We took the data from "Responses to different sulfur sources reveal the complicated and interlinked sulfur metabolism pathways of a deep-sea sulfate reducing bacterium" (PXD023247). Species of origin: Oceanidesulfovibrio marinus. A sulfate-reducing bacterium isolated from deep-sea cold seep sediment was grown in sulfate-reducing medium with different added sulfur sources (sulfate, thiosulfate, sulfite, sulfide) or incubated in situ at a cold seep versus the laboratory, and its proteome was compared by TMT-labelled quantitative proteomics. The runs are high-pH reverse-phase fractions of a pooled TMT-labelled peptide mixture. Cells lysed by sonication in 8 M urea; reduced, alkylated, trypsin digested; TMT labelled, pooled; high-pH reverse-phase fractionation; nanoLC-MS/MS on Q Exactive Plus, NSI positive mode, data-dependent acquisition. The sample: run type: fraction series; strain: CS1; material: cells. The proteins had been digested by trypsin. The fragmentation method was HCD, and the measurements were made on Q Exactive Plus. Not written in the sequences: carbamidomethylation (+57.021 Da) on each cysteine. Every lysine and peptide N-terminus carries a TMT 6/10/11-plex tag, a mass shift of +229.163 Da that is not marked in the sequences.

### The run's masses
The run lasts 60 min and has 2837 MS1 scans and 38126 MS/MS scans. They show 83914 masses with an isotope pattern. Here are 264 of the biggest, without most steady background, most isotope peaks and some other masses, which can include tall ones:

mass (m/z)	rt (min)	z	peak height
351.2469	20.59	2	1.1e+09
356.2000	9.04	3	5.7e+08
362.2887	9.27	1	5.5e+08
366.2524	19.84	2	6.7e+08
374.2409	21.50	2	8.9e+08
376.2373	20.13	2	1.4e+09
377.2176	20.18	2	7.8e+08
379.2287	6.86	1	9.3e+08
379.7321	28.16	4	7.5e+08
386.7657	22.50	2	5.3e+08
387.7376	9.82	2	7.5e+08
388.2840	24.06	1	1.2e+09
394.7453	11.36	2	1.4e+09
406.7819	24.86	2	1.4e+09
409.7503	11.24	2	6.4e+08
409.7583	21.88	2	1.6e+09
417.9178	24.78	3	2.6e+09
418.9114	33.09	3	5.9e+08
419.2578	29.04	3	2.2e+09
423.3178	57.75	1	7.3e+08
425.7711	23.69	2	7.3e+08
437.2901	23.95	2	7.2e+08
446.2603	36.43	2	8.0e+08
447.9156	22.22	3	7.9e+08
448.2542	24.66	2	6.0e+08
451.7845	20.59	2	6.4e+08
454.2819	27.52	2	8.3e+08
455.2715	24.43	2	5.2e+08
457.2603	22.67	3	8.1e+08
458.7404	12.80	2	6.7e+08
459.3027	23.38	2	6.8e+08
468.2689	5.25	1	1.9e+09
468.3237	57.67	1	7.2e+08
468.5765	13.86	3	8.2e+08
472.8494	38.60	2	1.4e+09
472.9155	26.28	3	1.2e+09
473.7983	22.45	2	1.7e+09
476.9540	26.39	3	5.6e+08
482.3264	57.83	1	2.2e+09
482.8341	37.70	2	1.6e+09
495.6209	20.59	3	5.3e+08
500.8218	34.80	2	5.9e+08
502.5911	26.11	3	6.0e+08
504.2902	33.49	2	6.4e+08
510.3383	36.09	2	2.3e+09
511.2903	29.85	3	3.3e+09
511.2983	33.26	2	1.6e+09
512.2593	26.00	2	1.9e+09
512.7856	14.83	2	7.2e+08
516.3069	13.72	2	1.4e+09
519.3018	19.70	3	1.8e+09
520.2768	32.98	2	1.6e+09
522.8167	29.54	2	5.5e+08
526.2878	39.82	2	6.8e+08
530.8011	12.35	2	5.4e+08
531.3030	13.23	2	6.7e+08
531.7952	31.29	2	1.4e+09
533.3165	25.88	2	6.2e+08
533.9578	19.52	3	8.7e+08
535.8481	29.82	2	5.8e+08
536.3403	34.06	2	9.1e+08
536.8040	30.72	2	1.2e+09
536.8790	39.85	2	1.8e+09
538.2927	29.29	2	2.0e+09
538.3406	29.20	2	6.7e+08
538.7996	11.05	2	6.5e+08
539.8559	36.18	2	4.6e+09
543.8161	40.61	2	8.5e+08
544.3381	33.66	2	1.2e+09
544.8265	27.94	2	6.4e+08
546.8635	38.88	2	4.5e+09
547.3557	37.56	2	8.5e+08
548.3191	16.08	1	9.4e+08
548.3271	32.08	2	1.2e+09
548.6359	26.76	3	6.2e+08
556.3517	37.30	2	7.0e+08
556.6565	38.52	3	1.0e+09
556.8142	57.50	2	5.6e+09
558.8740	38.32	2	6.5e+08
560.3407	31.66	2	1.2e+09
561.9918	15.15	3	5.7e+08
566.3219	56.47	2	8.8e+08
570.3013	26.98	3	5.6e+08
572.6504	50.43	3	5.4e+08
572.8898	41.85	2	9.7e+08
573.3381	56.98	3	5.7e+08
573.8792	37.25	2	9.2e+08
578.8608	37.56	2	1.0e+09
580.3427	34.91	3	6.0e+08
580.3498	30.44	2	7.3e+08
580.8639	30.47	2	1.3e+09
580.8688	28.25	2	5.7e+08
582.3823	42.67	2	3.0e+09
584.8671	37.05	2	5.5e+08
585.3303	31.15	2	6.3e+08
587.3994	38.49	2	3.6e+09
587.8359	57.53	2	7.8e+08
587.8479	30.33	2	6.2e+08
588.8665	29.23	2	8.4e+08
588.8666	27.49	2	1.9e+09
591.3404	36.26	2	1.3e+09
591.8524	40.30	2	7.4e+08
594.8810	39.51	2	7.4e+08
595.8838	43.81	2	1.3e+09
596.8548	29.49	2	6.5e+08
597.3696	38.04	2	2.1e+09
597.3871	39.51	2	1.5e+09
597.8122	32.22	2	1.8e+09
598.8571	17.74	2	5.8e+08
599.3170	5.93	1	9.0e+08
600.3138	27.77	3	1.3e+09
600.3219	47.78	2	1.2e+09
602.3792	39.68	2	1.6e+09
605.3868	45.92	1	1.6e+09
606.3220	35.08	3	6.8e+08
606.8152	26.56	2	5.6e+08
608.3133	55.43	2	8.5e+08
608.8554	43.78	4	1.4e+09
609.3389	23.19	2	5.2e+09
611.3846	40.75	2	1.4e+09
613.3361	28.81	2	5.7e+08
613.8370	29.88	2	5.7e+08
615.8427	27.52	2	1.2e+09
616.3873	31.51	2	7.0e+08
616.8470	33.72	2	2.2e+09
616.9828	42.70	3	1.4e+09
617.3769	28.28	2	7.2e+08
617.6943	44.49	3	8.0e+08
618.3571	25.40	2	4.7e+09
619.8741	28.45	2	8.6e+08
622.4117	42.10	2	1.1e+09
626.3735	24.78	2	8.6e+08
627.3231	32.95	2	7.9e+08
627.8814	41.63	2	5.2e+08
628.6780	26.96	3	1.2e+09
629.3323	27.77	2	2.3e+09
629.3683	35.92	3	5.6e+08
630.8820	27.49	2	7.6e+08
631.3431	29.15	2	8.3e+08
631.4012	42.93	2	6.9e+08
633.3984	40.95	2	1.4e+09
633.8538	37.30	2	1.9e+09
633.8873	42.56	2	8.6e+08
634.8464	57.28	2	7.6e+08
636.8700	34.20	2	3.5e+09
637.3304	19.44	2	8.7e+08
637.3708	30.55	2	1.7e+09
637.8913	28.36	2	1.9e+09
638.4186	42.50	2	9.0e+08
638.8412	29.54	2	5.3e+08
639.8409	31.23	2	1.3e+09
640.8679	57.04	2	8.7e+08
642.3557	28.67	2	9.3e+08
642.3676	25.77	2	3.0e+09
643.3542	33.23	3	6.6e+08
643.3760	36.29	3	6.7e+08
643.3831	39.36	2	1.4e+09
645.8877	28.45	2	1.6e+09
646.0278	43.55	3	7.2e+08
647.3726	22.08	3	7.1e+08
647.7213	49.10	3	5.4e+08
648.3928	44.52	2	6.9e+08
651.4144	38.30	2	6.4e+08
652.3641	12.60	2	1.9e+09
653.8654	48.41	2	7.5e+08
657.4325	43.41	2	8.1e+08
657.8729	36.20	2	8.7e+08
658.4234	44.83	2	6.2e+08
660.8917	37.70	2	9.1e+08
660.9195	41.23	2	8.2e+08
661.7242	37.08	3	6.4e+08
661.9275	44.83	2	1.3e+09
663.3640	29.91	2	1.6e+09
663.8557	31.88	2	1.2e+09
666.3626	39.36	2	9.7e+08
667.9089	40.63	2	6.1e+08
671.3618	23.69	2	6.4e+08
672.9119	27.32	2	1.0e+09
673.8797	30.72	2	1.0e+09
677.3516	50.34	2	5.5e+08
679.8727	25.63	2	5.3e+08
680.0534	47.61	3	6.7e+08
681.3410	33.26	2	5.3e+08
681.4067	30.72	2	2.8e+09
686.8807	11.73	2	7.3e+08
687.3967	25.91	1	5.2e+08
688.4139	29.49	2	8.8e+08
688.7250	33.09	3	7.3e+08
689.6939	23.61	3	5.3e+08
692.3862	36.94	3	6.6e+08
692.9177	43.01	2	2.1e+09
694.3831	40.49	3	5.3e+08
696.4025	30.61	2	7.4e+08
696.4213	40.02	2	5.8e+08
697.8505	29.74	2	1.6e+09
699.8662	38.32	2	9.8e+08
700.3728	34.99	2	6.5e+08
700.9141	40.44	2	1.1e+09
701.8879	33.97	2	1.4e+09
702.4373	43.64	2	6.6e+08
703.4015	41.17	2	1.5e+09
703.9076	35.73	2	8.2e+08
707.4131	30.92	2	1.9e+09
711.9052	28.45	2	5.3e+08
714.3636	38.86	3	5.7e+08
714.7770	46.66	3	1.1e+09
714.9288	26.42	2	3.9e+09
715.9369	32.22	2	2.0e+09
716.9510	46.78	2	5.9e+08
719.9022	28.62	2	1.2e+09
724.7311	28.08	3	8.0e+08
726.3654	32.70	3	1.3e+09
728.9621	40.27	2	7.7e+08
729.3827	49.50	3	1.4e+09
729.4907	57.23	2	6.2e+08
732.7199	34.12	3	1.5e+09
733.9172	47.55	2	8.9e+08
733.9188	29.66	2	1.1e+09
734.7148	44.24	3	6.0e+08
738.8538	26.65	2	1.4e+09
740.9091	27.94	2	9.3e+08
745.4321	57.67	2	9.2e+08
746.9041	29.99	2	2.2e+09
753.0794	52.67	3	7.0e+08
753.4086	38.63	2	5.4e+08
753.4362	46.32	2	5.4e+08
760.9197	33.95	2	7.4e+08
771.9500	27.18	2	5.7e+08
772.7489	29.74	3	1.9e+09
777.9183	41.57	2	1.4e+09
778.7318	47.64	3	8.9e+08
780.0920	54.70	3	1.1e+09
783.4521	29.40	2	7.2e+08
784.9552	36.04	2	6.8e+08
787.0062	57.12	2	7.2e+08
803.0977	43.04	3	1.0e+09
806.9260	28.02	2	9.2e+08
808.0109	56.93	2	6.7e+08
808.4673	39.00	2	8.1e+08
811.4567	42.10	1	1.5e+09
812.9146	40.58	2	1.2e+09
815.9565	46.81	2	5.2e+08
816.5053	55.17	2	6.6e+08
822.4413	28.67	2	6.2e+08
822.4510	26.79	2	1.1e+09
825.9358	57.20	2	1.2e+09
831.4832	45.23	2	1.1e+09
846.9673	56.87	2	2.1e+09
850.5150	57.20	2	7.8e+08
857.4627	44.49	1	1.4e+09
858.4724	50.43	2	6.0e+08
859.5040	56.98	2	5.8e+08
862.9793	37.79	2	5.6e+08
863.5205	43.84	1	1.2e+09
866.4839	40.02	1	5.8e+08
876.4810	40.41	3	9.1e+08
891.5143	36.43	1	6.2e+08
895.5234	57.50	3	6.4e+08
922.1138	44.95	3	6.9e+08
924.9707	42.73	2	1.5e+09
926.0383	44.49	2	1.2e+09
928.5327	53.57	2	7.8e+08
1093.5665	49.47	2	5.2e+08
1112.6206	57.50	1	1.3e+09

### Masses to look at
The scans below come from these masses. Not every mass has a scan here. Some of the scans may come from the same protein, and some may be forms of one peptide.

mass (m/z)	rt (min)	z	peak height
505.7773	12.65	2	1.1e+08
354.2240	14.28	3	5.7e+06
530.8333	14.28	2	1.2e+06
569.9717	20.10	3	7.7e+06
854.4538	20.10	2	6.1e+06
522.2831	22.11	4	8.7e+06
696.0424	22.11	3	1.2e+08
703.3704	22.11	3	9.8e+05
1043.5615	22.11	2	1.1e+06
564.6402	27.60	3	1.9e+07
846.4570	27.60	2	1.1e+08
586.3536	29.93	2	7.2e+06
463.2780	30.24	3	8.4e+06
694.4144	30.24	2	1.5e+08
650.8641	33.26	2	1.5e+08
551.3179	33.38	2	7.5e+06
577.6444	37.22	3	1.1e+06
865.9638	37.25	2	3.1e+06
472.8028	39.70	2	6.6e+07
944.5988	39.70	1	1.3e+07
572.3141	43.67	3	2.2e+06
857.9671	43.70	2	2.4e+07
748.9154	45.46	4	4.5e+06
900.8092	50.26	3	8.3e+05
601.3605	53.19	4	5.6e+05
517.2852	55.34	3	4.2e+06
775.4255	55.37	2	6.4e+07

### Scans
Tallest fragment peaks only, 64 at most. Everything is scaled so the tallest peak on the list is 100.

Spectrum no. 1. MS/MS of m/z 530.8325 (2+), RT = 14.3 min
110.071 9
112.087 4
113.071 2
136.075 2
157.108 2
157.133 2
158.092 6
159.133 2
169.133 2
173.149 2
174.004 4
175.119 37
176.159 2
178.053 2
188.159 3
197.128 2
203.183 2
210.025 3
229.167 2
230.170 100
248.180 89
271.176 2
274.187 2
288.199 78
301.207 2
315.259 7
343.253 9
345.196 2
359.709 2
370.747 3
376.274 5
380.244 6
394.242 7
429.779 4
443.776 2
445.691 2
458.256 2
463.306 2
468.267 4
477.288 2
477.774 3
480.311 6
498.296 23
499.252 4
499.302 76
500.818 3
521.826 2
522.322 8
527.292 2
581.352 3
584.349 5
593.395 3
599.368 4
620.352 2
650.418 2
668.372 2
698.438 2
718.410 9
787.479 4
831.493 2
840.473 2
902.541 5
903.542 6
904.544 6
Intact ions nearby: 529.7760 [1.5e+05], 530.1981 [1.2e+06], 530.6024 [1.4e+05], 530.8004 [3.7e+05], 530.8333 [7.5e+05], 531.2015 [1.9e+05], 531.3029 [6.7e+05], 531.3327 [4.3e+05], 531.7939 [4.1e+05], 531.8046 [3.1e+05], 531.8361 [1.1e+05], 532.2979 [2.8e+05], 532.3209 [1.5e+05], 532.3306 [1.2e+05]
Peak labels: 230.170 -> tag ion | 175.119 -> y1+ | 718.410 -> y6+ | 343.253 -> b1+ | 110.071 -> Imm-H | 522.322 -> prec-NH3++ | 394.242 -> b5++ | 315.259 -> a1+ | 480.311 -> b2+ | 158.092 -> y1-NH3+ | 787.479 -> b5+ | 112.087 -> Imm-R-NH3 | 468.267 -> y4+ | 581.352 -> y5+ | 593.395 -> b3+ | 274.187 -> y2+ | 650.418 -> b4+ | 521.826 -> prec-H2O++ | 157.108 -> y1-H2O+ | 443.776 -> b6++ | 359.709 -> y6++
Call: IHIGHVR (99%)

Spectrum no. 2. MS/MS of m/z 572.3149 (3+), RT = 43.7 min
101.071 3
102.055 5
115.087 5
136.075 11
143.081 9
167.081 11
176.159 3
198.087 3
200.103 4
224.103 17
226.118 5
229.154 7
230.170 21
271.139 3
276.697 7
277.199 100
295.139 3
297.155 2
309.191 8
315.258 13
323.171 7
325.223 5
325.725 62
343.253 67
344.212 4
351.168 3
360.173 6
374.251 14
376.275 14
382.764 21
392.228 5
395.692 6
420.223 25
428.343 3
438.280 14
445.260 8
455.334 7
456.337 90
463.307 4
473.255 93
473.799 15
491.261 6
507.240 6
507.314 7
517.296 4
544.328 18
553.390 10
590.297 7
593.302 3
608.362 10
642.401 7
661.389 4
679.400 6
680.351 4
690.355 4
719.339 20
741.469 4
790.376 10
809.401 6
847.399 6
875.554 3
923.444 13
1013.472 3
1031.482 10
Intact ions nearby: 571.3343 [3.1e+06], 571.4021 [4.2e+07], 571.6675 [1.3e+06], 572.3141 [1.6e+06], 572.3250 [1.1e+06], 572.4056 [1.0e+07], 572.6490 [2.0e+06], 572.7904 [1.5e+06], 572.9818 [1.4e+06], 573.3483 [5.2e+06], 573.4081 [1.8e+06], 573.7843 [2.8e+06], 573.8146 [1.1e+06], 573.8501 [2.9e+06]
Peak labels: 230.170 -> tag ion | 376.275 -> y1+ | 923.444 -> b5+ | 136.075 -> Imm-Y | 608.362 -> y3+ | 507.314 -> y2+ | 679.400 -> y4+ | 809.401 -> b4+ | 102.055 -> Imm-E | 517.296 -> b2+ | 661.389 -> y4-H2O+
Call: WTYENIATMK (90%)

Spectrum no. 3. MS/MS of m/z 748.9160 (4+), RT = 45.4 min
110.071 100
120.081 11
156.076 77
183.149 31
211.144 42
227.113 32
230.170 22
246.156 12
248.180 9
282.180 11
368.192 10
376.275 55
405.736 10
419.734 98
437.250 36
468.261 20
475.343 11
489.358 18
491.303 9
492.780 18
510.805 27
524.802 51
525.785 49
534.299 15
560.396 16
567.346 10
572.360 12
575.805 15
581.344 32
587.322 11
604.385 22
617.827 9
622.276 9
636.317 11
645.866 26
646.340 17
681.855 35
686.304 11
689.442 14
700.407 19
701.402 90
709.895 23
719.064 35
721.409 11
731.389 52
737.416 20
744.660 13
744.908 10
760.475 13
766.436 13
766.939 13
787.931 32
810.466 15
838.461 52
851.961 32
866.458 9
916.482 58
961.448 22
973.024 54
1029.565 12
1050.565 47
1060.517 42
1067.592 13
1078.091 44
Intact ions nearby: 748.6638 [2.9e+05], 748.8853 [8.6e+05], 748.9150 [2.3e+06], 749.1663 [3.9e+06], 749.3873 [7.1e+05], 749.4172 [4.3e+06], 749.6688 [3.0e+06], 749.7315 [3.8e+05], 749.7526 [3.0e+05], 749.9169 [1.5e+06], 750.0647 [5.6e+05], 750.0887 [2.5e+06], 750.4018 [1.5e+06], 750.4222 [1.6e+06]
Peak labels: 110.071 -> Imm-H | 419.734 -> b6++ | 701.402 -> b5+ | 916.482 -> y14++ | 376.275 -> y1+ | 973.024 -> y15++ | 731.389 -> y11++ | 838.461 -> b6+ | 524.802 -> b8++ | 1078.091 -> y17++ | 211.144 -> internal-PL | 719.064 -> y17+++ | 681.855 -> y10++ | 581.344 -> b9++ | 851.961 -> y13++ | 787.931 -> y12++ | 183.149 -> internal-PL-CO | 645.866 -> b10++ | 709.895 -> b11++ | 230.170 -> tag ion | 604.385 -> y3+ | 468.261 -> b7++ | 646.340 -> y9++ | 810.466 -> a6+ | 744.660 -> prec-NH3++++ | 766.939 -> b12++ isotope | 766.436 -> b12++ | 1029.565 -> y16++ | 572.360 -> b4+ | 475.343 -> y2+ | 744.908 -> prec-NH3++++ isotope | 617.827 -> y8++
Call: SLAAEHPLIEQLVAGTEREDEVK (99%)

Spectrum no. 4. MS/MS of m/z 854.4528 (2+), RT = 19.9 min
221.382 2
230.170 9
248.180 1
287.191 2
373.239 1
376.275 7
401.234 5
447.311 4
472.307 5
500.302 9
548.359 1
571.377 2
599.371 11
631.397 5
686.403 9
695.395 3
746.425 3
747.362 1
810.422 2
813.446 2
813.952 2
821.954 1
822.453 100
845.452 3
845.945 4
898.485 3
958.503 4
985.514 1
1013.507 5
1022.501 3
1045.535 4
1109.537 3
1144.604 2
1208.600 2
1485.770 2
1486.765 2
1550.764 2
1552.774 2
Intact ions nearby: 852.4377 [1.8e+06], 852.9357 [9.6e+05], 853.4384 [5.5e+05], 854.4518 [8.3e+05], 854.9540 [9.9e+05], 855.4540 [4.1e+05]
Peak labels: 822.453 -> prec-CH4SO++ | 599.371 -> b4+ | 500.302 -> b3+ | 686.403 -> b5+ | 230.170 -> tag ion | 376.275 -> y1+ | 631.397 -> y4-CH4SO+ | 472.307 -> a3+ | 1013.507 -> b8+ | 401.234 -> b2+ | 1045.535 -> y8-CH4SO+ | 447.311 -> y2+ | 845.945 -> prec-NH3++ | 958.503 -> y7-CH4SO+ | 898.485 -> b7+ | 695.395 -> y4+ | 1022.501 -> y7+ | 845.452 -> prec-H2O++ | 746.425 -> y5-CH4SO+ | 1109.537 -> y8+ | 571.377 -> a4+ | 810.422 -> y5+ | 287.191 -> b1+ | 1208.600 -> y9+ | 1144.604 -> y9-CH4SO+ | 985.514 -> a8+ | 548.359 -> y3+ | 373.239 -> a2+
Call: GNVVSPDDM[Oxidation]TAK (99%)

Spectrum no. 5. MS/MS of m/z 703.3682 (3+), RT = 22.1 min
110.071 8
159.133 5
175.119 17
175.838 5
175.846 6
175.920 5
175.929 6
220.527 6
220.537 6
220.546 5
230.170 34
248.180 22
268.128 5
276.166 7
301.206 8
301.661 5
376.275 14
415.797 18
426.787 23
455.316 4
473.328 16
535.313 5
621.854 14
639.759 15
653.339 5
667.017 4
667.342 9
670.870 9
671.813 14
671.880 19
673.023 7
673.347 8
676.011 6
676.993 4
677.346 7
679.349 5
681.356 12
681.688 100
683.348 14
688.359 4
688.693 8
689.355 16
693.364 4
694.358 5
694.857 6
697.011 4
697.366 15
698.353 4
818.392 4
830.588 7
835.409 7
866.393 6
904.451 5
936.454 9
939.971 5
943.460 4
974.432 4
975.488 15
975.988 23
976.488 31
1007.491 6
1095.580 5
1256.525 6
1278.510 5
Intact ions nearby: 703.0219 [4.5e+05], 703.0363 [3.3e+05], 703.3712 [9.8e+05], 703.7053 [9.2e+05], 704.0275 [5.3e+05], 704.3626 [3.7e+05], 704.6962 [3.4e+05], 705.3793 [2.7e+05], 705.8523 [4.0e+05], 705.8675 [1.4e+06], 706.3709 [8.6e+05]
Peak labels: 230.170 -> tag ion | 415.797 -> y3++ | 473.328 -> y2+ | 697.366 -> prec-H2O+++ | 621.854 -> y7++ | 376.275 -> y1+ | 301.206 -> b1+ | 830.588 -> y3+ | 866.393 -> b5+ | 1278.510 -> b9+ | 904.451 -> y11++ | 818.392 -> b10++ | 455.316 -> y2-H2O+
Call: AFECESTSDKPK with a sodium ion in place of a proton (+21.982 Da) (unlocalised) (40%)

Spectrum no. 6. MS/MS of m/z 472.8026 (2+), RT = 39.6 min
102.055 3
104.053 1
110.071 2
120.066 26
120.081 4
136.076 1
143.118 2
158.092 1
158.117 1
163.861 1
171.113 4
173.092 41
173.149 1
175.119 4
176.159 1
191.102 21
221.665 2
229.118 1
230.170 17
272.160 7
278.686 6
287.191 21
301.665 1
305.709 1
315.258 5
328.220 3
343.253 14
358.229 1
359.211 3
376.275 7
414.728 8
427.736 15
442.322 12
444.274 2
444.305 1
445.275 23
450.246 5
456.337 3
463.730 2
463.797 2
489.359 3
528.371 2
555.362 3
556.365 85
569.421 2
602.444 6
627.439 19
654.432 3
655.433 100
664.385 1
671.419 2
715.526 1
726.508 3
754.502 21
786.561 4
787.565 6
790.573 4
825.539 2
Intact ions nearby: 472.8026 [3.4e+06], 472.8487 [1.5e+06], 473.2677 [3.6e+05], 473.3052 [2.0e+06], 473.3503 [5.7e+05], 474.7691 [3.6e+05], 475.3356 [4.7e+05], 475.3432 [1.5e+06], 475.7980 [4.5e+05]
Peak labels: 655.433 -> b4+ | 556.365 -> b3+ | 173.092 -> y2-H2O+ | 120.066 -> y1+ | 191.102 -> y2+ | 754.502 -> b5+ | 627.439 -> a4+ | 230.170 -> tag ion | 343.253 -> b1+ | 442.322 -> b2+ | 272.160 -> y3-H2O+ | 315.258 -> a1+ | 171.113 -> internal-VA | 102.055 -> y1-H2O+ | 726.508 -> a5+ | 143.118 -> internal-VA-CO | 825.539 -> b6+ | 463.797 -> prec-H2O++ | 528.371 -> a3+
Call: LVNVVAT (90%)

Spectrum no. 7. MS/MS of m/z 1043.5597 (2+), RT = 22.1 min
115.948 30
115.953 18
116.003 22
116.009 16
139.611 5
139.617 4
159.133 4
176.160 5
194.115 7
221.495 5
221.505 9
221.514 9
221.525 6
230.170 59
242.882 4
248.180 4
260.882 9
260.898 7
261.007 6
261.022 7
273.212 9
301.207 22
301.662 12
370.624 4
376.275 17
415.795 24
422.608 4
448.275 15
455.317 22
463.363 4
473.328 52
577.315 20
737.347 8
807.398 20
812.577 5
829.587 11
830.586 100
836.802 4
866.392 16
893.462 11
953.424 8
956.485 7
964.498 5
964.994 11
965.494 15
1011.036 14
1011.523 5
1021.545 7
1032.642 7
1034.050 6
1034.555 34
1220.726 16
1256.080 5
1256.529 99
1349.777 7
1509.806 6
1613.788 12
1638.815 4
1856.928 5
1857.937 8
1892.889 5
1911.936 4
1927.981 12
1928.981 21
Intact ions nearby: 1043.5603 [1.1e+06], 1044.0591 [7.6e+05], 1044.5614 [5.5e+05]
Peak labels: 830.586 -> y3+ | 1256.529 -> b9+ | 230.170 -> tag ion | 473.328 -> y2+ | 1034.555 -> prec-H2O++ | 455.317 -> y2-H2O+ | 301.207 -> b1+ | 807.398 -> b10++ | 577.315 -> b3+ | 376.275 -> y1+ | 1220.726 -> y7+ | 866.392 -> b5+ | 448.275 -> b2+ | 1613.788 -> b10+ | 893.462 -> y11++ | 273.212 -> a1+ | 953.424 -> b6+ | 737.347 -> b4+ | 1032.642 -> y5+ | 1349.777 -> y8+ | 1509.806 -> y9+ | 812.577 -> y3-H2O+
Call: AFECESTSDKPK (99%)

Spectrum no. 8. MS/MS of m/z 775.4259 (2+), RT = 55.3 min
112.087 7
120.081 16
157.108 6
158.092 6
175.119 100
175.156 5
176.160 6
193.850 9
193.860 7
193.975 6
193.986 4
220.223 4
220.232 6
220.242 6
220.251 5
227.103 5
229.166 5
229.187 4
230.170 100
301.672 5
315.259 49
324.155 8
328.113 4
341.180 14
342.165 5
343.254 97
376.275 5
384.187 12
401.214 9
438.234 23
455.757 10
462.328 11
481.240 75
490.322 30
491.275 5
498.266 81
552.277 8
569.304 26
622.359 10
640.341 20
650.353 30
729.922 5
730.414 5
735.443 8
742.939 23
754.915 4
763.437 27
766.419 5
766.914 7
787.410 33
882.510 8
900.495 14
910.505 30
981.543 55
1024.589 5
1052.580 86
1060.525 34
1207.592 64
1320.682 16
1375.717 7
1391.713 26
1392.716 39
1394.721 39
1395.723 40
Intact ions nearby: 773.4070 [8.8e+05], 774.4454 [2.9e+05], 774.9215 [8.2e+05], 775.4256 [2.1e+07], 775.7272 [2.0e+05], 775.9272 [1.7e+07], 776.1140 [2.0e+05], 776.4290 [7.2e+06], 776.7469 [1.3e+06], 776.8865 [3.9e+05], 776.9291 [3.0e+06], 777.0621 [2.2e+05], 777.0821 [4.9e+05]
Peak labels: 230.170 -> tag ion | 175.119 -> y1+ | 343.254 -> b1+ | 1052.580 -> b7+ | 498.266 -> y4+ | 481.240 -> y4-NH3+ | 1207.592 -> y10+ | 981.543 -> b6+ | 315.259 -> a1+ | 1060.525 -> y9+ | 787.410 -> y7+ | 910.505 -> b5+ | 650.353 -> b3+ | 490.322 -> b2+ | 763.437 -> b4+ | 569.304 -> y5+ | 640.341 -> y6+ | 120.081 -> Imm-F | 900.495 -> y8+ | 384.187 -> y3-NH3+ | 462.328 -> a2+ | 622.359 -> a3+ | 401.214 -> y3+ | 882.510 -> a5+ | 735.443 -> a4+ | 552.277 -> y5-NH3+ | 324.155 -> internal-PPE | 766.914 -> prec-NH3++ | 1375.717 -> b10+ | 112.087 -> Imm-R-NH3 | 157.108 -> y1-H2O+ | 158.092 -> y1-NH3+ | 766.419 -> prec-H2O++ | 1024.589 -> a7+ | 227.103 -> internal-PE
Call: LFCLFAAPPER (99%)

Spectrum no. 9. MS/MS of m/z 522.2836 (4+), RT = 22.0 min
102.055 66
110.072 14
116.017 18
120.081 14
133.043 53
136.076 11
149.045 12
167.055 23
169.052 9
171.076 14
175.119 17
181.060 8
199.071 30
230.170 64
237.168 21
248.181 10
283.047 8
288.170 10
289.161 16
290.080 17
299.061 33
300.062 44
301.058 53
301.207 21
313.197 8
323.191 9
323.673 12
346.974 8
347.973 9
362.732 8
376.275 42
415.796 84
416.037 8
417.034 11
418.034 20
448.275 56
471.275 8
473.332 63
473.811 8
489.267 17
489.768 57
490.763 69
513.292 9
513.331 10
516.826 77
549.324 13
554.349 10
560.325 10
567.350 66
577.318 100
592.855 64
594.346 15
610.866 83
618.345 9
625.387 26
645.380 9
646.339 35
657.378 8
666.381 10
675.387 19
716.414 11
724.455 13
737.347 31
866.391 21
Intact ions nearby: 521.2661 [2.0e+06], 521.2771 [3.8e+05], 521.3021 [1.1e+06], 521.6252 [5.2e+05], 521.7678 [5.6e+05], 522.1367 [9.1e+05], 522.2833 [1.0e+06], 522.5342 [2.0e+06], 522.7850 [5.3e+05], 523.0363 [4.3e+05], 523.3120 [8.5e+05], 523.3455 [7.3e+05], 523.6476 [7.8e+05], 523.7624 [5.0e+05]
The same neutral mass as scan 7, in a different charge state and at about the same time. The peaks in common include that scan's b1+, b2+, b3+, b4+, b5+, y1+ and y2+.
Peak labels: 577.318 -> b3+ | 415.796 -> y3++ | 610.866 -> y7++ | 516.826 -> y5++ | 567.350 -> y6++ | 102.055 -> Imm-E | 230.170 -> tag ion | 473.332 -> y2+ | 448.275 -> b2+ | 133.043 -> Imm-C(cam) | 376.275 -> y1+ | 737.347 -> b4+ | 237.168 -> y2++ | 866.391 -> b5+ | 301.207 -> b1+ | 675.387 -> y8++ | 290.080 -> internal-EC | 120.081 -> Imm-F | 549.324 -> a3+ | 666.381 -> y8-H2O++ | 560.325 -> internal-SDK | 657.378 -> internal-SDKP
Call: AFECESTSDKPK (99%)

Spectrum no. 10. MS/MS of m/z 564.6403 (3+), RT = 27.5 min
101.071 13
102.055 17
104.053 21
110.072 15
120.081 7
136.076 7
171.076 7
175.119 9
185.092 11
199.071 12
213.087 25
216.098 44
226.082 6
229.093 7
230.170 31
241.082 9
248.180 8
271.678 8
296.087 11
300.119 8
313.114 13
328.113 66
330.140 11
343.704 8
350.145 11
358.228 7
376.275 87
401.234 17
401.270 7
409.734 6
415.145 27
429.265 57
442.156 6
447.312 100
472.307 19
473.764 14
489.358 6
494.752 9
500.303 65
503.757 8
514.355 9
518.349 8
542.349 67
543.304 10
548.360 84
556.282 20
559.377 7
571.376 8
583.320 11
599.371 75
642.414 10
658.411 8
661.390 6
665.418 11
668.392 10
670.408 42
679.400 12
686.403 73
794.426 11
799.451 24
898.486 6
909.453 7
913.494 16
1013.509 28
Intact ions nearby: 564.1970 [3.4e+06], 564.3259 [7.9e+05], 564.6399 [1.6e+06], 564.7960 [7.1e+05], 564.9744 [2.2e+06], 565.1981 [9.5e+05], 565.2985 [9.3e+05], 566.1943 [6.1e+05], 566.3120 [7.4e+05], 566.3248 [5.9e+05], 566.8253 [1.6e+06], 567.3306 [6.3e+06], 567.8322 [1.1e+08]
Compared with scan 4, this peptide measures about 15.99 Da lighter. Shared peaks include that scan's b3+, b4+, b5+, b7+, b8+, y1+, y2+ and y3+. Moved by the same mass: that scan's y4+ to 679.400, y5+ to 794.426.
Peak labels: 447.312 -> y2+ | 376.275 -> y1+ | 548.360 -> y3+ | 599.371 -> b4+ | 686.403 -> b5+ | 328.113 -> internal-PDD | 500.303 -> b3+ | 230.170 -> tag ion | 1013.509 -> b8+ | 415.145 -> internal-SPDD | 213.087 -> internal-PD | 104.053 -> Imm-M | 472.307 -> a3+ | 401.234 -> b2+ | 679.400 -> y4+ | 185.092 -> internal-SP | 794.426 -> y5+ | 668.392 -> b5-H2O+ | 494.752 -> y7-H2O++ | 503.757 -> y7++ | 571.376 -> a4+ | 300.119 -> internal-SPD | 658.411 -> a5+ | 909.453 -> y6+ | 898.486 -> b7+ | 661.390 -> y4-H2O+
Call: GNVVSPDDMTAK (99%)

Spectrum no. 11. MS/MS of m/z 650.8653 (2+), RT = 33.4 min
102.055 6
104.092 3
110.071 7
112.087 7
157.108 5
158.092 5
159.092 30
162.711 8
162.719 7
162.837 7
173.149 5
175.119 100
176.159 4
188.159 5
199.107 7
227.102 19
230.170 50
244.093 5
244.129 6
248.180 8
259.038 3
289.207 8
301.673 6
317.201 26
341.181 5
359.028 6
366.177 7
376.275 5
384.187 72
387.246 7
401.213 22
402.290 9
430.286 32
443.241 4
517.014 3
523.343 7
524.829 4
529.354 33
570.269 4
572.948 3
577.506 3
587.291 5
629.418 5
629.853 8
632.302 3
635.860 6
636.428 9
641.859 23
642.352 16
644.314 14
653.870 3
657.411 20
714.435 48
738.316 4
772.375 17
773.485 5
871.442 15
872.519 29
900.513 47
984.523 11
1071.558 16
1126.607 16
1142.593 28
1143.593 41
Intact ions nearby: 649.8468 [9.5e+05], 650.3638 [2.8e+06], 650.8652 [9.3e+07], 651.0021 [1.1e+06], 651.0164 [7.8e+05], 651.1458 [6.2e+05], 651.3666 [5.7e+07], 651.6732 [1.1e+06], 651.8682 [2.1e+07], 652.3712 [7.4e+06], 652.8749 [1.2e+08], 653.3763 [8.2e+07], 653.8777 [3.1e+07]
Peak labels: 175.119 -> y1+ | 384.187 -> y3-NH3+ | 230.170 -> tag ion | 714.435 -> b5+ | 900.513 -> b6+ | 529.354 -> b3+ | 430.286 -> b2+ | 159.092 -> Imm-W | 872.519 -> a6+ | 317.201 -> b1+ | 641.859 -> prec-H2O++ | 401.213 -> y3+ | 657.411 -> b4+ | 227.102 -> internal-PE | 772.375 -> y6+ | 642.352 -> prec-NH3++ | 1126.607 -> b8+ | 871.442 -> y7+ | 644.314 -> y5+ | 984.523 -> y8+ | 402.290 -> a2+ | 289.207 -> a1+ | 199.107 -> internal-PE-CO | 112.087 -> Imm-R-NH3 | 102.055 -> Imm-E | 157.108 -> y1-H2O+ | 158.092 -> y1-NH3+ | 629.418 -> a4+ | 587.291 -> y4+ | 570.269 -> y4-NH3+
Call: SLVQGWPER (99%)

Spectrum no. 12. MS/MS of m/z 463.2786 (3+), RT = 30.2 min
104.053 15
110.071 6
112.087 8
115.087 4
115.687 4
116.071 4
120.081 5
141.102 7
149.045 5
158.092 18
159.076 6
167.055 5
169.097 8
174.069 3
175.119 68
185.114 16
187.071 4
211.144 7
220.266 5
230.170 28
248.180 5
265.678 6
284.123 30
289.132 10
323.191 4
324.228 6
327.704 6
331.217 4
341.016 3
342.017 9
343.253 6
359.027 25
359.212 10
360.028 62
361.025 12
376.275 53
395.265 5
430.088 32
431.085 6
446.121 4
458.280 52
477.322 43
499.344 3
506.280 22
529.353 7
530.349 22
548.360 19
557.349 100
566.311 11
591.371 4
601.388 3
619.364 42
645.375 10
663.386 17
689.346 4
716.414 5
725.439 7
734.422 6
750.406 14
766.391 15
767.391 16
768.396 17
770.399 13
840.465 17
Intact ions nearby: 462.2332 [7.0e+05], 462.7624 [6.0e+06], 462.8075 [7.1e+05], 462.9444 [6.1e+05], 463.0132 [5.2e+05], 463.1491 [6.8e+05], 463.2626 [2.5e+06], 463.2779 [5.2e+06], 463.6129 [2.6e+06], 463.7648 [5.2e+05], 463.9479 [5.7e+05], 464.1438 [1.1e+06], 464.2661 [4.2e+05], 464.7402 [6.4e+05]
Peak labels: 557.349 -> b3+ | 376.275 -> y1+ | 458.280 -> b2+ | 477.322 -> y2+ | 284.123 -> internal-PAD | 230.170 -> tag ion | 530.349 -> y3-H2O+ | 548.360 -> y3+ | 663.386 -> y4+ | 840.465 -> b6+ | 645.375 -> y4-H2O+ | 529.353 -> a3+ | 725.439 -> b5+ | 343.253 -> b1+ | 734.422 -> y5+ | 265.678 -> y3-H2O++ | 716.414 -> y5-H2O+ | 323.191 -> y4-H2O++
Call: IDVPADATK (99%)

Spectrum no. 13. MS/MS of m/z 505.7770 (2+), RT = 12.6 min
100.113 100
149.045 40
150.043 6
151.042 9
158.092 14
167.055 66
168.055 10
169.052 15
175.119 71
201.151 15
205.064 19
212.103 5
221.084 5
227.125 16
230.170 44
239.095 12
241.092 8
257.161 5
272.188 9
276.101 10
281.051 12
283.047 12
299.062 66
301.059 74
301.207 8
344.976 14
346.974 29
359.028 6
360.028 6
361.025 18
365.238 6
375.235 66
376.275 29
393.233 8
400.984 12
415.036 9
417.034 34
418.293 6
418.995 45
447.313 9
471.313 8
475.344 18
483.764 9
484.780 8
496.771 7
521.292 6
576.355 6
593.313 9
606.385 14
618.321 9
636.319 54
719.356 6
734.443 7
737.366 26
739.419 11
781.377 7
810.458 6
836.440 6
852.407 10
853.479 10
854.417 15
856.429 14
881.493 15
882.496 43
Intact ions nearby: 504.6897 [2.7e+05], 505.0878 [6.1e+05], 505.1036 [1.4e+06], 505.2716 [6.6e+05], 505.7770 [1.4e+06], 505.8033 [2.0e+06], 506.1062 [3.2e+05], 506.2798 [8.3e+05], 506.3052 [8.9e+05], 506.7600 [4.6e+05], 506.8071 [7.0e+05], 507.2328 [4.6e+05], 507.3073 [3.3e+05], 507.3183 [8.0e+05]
Peak labels: 175.119 -> y1+ | 375.235 -> y3+ | 636.319 -> b4+ | 230.170 -> tag ion | 737.366 -> b5+ | 158.092 -> y1-NH3+ | 618.321 -> y6+ | 393.233 -> b1+ | 496.771 -> prec-H2O++ | 365.238 -> a1+ | 521.292 -> b3+ | 836.440 -> b6+ | 719.356 -> b5-H2O+ | 257.161 -> y2-NH3+
Call: YGADTVR (95%)

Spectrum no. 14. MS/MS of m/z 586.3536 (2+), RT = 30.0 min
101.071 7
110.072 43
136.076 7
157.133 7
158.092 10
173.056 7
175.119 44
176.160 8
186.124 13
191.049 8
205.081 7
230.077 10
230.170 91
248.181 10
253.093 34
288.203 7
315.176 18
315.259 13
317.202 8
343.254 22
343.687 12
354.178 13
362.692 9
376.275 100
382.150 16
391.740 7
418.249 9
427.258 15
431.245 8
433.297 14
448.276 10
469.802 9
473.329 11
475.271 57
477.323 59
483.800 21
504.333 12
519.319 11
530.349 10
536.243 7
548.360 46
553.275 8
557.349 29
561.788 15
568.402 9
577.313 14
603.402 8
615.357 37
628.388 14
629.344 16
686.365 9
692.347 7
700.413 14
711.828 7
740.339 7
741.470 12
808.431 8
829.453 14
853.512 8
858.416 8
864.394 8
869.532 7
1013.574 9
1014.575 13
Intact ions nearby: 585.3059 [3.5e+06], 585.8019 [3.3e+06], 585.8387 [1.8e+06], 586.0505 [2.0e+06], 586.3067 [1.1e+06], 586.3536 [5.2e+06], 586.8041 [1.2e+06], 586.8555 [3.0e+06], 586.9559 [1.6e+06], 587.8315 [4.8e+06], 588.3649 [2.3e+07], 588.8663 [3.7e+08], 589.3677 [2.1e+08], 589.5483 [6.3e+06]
Peak labels: 230.170 -> tag ion | 175.119 -> y1+ | 615.357 -> y5+ | 557.349 -> b3+ | 343.254 -> b1+ | 628.388 -> b4+ | 829.453 -> y7+ | 315.259 -> a1+ | 741.470 -> b5+ | 158.092 -> y1-NH3+ | 101.071 -> Imm-Q | 869.532 -> b6+
Call: IVDALQQR (99%)

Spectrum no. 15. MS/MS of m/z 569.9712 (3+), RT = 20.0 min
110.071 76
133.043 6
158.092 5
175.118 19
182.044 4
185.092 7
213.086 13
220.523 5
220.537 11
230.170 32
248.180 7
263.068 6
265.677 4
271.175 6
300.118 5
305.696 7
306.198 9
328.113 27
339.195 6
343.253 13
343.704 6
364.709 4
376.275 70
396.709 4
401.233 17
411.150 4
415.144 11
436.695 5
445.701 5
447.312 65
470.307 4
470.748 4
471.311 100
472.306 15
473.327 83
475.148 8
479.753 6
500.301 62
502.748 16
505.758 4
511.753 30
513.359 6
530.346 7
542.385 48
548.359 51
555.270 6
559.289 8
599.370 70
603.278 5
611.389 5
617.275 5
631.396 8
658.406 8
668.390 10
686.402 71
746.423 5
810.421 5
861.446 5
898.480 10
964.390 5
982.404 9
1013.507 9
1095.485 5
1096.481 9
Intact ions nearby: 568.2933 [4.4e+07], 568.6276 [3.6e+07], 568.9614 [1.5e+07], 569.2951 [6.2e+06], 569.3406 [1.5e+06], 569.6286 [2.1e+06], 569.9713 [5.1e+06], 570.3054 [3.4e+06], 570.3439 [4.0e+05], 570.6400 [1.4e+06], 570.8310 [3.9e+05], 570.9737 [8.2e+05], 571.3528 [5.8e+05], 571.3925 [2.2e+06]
The same neutral mass as scan 4, at another charge and at about the same time. The peaks in common include scan 4's b4+, b5+, b7+, b8+, y1+, y2+, y3+ and y5+.
Peak labels: 686.402 -> b5+ | 376.275 -> y1+ | 599.370 -> b4+ | 447.312 -> y2+ | 500.301 -> b3+ | 548.359 -> y3+ | 230.170 -> tag ion | 511.753 -> y7++ | 328.113 -> internal-PDD | 401.233 -> b2+ | 502.748 -> y7-H2O++ | 472.306 -> a3+ | 213.086 -> internal-PD | 415.144 -> internal-SPDD | 898.480 -> b7+ | 668.390 -> b5-H2O+ | 1013.507 -> b8+ | 475.148 -> internal-PDDM[Oxidation] | 631.396 -> y4-CH4SO+ | 658.406 -> a5+ | 530.346 -> y3-H2O+ | 185.092 -> internal-SP | 479.753 -> y7-CH4SO++ | 339.195 -> y4-H2O++ | 555.270 -> y8++ | 263.068 -> internal-DM[Oxidation] | 300.118 -> internal-SPD | 746.423 -> y5-CH4SO+ | 861.446 -> y6-CH4SO+ | 810.421 -> y5+ | 265.677 -> y3-H2O++ | 396.709 -> y5-H2O++
Call: GNVVSPDDM[Oxidation]TAK (99%)

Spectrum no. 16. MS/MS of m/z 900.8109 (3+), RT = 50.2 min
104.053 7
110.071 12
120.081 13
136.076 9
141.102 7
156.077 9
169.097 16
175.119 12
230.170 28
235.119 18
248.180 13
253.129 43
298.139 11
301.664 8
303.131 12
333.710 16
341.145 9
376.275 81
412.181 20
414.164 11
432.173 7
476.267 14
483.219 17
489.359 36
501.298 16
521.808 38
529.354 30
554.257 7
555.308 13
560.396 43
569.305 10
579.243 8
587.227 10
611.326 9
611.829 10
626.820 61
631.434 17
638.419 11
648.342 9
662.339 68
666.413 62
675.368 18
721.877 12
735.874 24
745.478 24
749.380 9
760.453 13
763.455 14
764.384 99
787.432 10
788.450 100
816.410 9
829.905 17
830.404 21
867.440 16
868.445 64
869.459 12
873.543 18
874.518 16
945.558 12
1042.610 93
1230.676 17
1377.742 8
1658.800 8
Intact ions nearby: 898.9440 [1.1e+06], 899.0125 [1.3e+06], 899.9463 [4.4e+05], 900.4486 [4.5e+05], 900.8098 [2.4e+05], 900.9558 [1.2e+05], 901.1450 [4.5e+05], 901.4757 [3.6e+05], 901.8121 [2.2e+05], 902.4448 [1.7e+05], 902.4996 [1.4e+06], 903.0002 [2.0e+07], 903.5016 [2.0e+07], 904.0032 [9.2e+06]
Peak labels: 764.384 -> b12++ | 1042.610 -> y8+ | 376.275 -> y1+ | 662.339 -> b10++ | 666.413 -> b4+ | 626.820 -> b9++ | 560.396 -> y3+ | 521.808 -> y8++ | 489.359 -> y2+ | 529.354 -> b3+ | 230.170 -> tag ion | 735.874 -> b11++ | 745.478 -> y5+ | 830.404 -> b13++ isotope | 412.181 -> internal-PAEN | 235.119 -> internal-HP | 631.434 -> y4+ | 829.905 -> b13++ | 1230.676 -> y10+ | 483.219 -> internal-PAENA | 169.097 -> internal-PA | 333.710 -> b4++ | 874.518 -> y6+ | 476.267 -> b7++ | 120.081 -> Imm-F | 110.071 -> Imm-H | 945.558 -> y7+ | 298.139 -> internal-PAE | 638.419 -> a4+ | 569.305 -> b8++ | 587.227 -> internal-PMGWD | 1377.742 -> y11+ | 1658.800 -> b13+ | 141.102 -> internal-PA-CO | 104.053 -> Imm-M | 554.257 -> internal-PAENAA
Call: SVLHPMGWDAFGMPAENAAIK (99%)

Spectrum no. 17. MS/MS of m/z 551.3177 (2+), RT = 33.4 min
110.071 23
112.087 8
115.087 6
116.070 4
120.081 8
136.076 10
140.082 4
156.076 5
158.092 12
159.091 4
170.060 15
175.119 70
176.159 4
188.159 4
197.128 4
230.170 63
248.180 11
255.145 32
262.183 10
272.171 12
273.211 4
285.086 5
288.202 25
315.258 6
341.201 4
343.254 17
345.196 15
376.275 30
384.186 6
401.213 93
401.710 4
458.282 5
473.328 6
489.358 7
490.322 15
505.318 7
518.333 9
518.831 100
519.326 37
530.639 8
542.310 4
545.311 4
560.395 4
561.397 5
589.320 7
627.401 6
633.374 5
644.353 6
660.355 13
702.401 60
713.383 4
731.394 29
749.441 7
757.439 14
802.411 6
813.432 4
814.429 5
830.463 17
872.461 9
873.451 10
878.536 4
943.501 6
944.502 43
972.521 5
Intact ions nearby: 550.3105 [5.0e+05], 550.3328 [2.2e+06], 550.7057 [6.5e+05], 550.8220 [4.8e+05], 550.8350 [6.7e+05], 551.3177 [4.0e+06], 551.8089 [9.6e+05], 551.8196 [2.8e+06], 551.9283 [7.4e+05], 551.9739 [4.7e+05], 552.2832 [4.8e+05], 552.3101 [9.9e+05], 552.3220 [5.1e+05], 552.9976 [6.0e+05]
Peak labels: 175.119 -> y1+ | 230.170 -> tag ion | 255.145 -> y2-NH3+ | 731.394 -> b5+ | 830.463 -> b6+ | 345.196 -> b1+ | 757.439 -> y7+ | 660.355 -> b4+ | 158.092 -> y1-NH3+ | 272.171 -> y2+ | 112.087 -> Imm-R-NH3 | 589.320 -> b3+ | 644.353 -> y6+ | 458.282 -> b2+ | 713.383 -> b5-H2O+ | 542.310 -> prec-H2O++
Call: DLMAAVPR (99%)

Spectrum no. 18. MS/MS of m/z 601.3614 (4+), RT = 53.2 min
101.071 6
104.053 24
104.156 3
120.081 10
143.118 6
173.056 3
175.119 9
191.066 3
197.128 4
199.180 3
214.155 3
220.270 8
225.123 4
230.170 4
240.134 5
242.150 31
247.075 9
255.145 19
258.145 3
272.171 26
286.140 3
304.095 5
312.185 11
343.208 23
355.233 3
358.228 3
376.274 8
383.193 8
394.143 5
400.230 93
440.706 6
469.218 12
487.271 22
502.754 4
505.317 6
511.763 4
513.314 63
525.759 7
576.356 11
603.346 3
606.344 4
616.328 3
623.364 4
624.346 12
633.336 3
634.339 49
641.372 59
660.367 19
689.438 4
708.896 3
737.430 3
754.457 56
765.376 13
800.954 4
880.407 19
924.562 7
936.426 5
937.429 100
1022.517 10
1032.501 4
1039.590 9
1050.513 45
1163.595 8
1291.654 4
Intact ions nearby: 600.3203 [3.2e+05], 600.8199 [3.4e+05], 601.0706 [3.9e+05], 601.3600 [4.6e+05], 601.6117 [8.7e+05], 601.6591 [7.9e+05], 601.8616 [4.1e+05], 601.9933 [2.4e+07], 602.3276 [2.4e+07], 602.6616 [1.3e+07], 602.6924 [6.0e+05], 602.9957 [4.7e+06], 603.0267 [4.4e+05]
Peak labels: 660.367 -> b11++ | 576.356 -> y3+ | 376.274 -> y1+ | 505.317 -> y2+ | 800.954 -> b14++ | 689.438 -> y4+ | 230.170 -> tag ion | 708.896 -> b12++ | 603.346 -> b10++
Call: LAAGVAHEINNPLAIIAEK (65%)
Probably co-isolated: GAEFMDGILQIGAPR/3 at m/z 601.99, with 175.119 -> y1+ | 272.171 -> y2+ | 343.208 -> y3+ | 358.228 -> b2+ | 400.230 -> y4+ | 487.271 -> b3+ | 513.314 -> y5+ | 634.339 -> b4+ | 641.372 -> y6+ | 754.457 -> y7+ | 765.376 -> b5+ | 880.407 -> b6+ | 924.562 -> y9+ | 937.429 -> b7+ | 1039.590 -> y10+ | 1050.513 -> b8+ | 1163.595 -> b9+ | 1291.654 -> b10+

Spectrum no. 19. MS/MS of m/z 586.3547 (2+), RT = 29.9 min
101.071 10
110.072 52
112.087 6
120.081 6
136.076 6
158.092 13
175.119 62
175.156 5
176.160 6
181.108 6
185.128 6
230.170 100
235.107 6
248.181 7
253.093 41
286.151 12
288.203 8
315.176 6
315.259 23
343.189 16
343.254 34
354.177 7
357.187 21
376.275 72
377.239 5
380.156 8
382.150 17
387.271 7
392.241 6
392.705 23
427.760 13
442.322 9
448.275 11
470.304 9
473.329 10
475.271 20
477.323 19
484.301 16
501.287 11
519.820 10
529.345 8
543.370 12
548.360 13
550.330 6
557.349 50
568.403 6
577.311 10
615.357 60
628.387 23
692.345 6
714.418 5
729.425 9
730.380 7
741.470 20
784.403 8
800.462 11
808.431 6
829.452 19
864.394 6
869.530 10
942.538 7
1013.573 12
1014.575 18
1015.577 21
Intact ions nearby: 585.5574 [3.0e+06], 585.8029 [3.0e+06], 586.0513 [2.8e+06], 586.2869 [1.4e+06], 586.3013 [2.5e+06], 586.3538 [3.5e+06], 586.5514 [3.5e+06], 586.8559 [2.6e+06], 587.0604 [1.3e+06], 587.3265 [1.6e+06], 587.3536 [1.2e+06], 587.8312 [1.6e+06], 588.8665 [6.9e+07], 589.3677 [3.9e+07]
The same precursor as scan 14 and at about the same time. The peaks in common include that scan's b1+, b3+, b4+, b5+, b6+, y1+, y5+ and y7+.
Peak labels: 230.170 -> tag ion | 175.119 -> y1+ | 615.357 -> y5+ | 557.349 -> b3+ | 343.254 -> b1+ | 628.387 -> b4+ | 315.259 -> a1+ | 741.470 -> b5+ | 829.452 -> y7+ | 158.092 -> y1-NH3+ | 286.151 -> y2-NH3+ | 869.530 -> b6+ | 101.071 -> Imm-Q | 442.322 -> b2+ | 730.380 -> y6+ | 112.087 -> Imm-R-NH3
Call: IVDALQQR (99%)

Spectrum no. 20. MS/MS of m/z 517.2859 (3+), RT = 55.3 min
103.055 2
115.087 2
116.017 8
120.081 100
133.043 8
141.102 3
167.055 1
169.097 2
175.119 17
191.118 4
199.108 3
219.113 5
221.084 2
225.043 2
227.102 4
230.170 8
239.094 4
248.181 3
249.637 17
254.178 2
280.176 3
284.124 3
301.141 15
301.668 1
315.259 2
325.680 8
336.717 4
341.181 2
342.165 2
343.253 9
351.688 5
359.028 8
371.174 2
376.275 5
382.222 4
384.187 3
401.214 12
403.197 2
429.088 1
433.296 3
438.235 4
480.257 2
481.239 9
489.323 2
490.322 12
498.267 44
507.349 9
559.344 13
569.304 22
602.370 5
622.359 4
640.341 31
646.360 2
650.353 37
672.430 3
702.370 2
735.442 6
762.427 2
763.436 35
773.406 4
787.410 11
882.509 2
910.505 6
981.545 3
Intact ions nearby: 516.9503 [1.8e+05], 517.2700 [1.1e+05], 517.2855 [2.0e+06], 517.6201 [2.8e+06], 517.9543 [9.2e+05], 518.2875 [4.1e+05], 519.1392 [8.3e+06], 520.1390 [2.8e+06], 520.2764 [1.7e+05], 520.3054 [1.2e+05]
Same neutral mass as scan 8, in a different charge state and at about the same time. Shared peaks include scan 8's b5+, b6+, y1+, y3+, y4+, y5+, y6+ and y7+.
Peak labels: 120.081 -> Imm-F | 498.267 -> y4+ | 650.353 -> b3+ | 763.436 -> b4+ | 640.341 -> y6+ | 569.304 -> y5+ | 249.637 -> y4++ | 175.119 -> y1+ | 401.214 -> y3+ | 490.322 -> b2+ | 787.410 -> y7+ | 343.253 -> b1+ | 481.239 -> y4-NH3+ | 230.170 -> tag ion | 133.043 -> Imm-C(cam) | 735.442 -> a4+ | 910.505 -> b5+ | 219.113 -> internal-FA | 622.359 -> a3+ | 191.118 -> internal-FA-CO | 227.102 -> internal-PE | 384.187 -> y3-NH3+ | 141.102 -> internal-AP-CO | 199.108 -> internal-PE-CO | 981.545 -> b6+ | 480.257 -> y4-H2O+ | 169.097 -> internal-AP | 882.509 -> a5+ | 315.259 -> a1+
Call: LFCLFAAPPER (99%)

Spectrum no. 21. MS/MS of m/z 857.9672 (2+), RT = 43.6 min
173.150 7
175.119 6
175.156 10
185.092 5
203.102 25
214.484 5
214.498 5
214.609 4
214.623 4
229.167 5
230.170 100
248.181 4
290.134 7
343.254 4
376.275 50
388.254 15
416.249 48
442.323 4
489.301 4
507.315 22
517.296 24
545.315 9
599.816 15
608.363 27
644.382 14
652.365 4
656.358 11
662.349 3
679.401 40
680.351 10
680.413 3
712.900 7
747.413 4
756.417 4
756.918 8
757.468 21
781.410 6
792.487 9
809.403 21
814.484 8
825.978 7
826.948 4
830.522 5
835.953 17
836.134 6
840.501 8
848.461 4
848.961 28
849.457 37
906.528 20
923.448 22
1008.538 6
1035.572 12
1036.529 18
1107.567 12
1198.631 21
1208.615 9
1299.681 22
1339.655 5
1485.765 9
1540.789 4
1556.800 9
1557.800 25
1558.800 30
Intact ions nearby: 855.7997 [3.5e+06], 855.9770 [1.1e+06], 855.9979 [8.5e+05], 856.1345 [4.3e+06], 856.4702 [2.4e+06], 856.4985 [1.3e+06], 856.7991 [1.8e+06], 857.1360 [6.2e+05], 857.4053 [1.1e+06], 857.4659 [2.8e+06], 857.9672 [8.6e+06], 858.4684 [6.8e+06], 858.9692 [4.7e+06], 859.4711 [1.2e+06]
The same neutral mass as scan 2, at another charge and at about the same time. Recurring here: scan 2's b2+, b4+, b5+, y1+, y2+, y3+ and y4+.
Peak labels: 230.170 -> tag ion | 376.275 -> y1+ | 416.249 -> b1+ | 679.401 -> y4+ | 849.457 -> prec-NH3++ | 848.961 -> prec-H2O++ | 608.363 -> y3+ | 517.296 -> b2+ | 923.448 -> b5+ | 1299.681 -> y9+ | 507.315 -> y2+ | 809.403 -> b4+ | 1198.631 -> y8+ | 906.528 -> y6+ | 1036.529 -> b6+ | 388.254 -> a1+ | 599.816 -> y8++ | 1107.567 -> b7+ | 1035.572 -> y7+ | 792.487 -> y5+ | 1208.615 -> b8+ | 1008.538 -> a6+ | 781.410 -> a4+ | 1339.655 -> b9+ | 652.365 -> a3+ | 489.301 -> a2+ | 662.349 -> b3-H2O+
Call: WTYENIATMK (99%)

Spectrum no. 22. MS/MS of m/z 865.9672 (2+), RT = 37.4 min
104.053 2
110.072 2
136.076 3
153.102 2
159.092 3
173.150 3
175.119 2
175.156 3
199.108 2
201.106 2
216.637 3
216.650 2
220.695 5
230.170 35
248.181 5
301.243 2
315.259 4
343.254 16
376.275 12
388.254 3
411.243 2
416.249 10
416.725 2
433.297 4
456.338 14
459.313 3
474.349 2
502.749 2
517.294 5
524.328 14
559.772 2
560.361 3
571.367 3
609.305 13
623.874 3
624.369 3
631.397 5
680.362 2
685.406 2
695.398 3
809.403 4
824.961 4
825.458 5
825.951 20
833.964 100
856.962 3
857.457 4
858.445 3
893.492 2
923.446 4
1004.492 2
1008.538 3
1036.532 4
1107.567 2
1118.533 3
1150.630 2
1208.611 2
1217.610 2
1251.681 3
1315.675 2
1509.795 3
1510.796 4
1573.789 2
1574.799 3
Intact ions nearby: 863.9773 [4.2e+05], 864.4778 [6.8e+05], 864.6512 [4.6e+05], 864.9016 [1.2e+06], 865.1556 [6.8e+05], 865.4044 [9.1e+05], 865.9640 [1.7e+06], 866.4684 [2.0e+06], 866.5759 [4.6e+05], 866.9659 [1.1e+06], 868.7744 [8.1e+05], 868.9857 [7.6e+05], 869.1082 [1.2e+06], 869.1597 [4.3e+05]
Against scan 2, this peptide measures about 16.00 Da heavier. The peaks in common include scan 2's b2+, b4+, b5+ and y1+. Moved by the same mass: that scan's y4+ to 695.398.
Peak labels: 833.964 -> prec-CH4SO++ | 230.170 -> tag ion | 376.275 -> y1+ | 416.249 -> b1+ | 631.397 -> y4-CH4SO+ | 517.294 -> b2+ | 1036.532 -> b6+ | 809.403 -> b4+ | 923.446 -> b5+ | 857.457 -> prec-NH3++ | 388.254 -> a1+ | 560.361 -> y3-CH4SO+ | 136.076 -> Imm-Y | 1251.681 -> y9-CH4SO+ | 856.962 -> prec-H2O++ | 695.398 -> y4+ | 459.313 -> y2-CH4SO+ | 159.092 -> Imm-W | 1008.538 -> a6+ | 104.053 -> Imm-M | 680.362 -> b3+ | 1315.675 -> y9+ | 1107.567 -> b7+ | 1150.630 -> y8-CH4SO+ | 1208.611 -> b8+
Call: WTYENIATM[Oxidation]K (99%)

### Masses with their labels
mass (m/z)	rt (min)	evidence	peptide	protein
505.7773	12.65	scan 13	YGADTVR	leuS
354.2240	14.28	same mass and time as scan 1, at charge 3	IHIGHVR	leuS
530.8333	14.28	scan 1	IHIGHVR	leuS
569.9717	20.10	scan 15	GNVVSPDDM[Oxidation]TAK	leuS
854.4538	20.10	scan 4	GNVVSPDDM[Oxidation]TAK	leuS
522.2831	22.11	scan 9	AFECESTSDKPK	leuS
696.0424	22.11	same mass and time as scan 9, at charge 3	AFECESTSDKPK	leuS
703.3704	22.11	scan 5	AFECESTSDKPK with a sodium ion in place of a proton (+21.982 Da); the site is not settled (only a guess)	leuS, if the peptide is right
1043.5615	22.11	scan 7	AFECESTSDKPK	leuS
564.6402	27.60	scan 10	GNVVSPDDMTAK	leuS
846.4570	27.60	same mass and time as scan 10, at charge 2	GNVVSPDDMTAK	leuS
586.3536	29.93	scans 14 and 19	IVDALQQR	leuS
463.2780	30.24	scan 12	IDVPADATK	leuS
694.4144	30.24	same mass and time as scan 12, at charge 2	IDVPADATK	leuS
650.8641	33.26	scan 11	SLVQGWPER	leuS
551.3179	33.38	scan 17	DLMAAVPR	histidine kinase (A0ABX6NG96)
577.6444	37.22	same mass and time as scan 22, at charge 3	WTYENIATM[Oxidation]K	leuS
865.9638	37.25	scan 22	WTYENIATM[Oxidation]K	leuS
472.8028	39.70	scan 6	LVNVVAT	leuS
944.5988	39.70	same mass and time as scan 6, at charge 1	LVNVVAT	leuS
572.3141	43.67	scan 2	WTYENIATMK	leuS
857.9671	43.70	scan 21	WTYENIATMK	leuS
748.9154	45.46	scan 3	SLAAEHPLIEQLVAGTEREDEVK	leuS
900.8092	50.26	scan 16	SVLHPMGWDAFGMPAENAAIK	leuS
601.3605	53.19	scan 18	LAAGVAHEINNPLAIIAEK (uncertain)	histidine kinase (A0ABX6NG96), if the peptide is right
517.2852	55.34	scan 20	LFCLFAAPPER	leuS
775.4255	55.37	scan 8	LFCLFAAPPER	leuS

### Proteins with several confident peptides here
- Scans 1, 2, 3, 4, 6, 7, 8, 9, 10, 11, 12, 13, 14, 15, 16, 19, 20, 21 and 22: 12 peptides of Leucine--tRNA ligase (leuS, A0ABX6NDF9). These scans cover residues 22-33, 47-53, 71-91, 99-108, 208-216, 261-283, 404-411, 589-618, 790-798 and 830-836 of its 836 residues. Scan 5 may belong here too.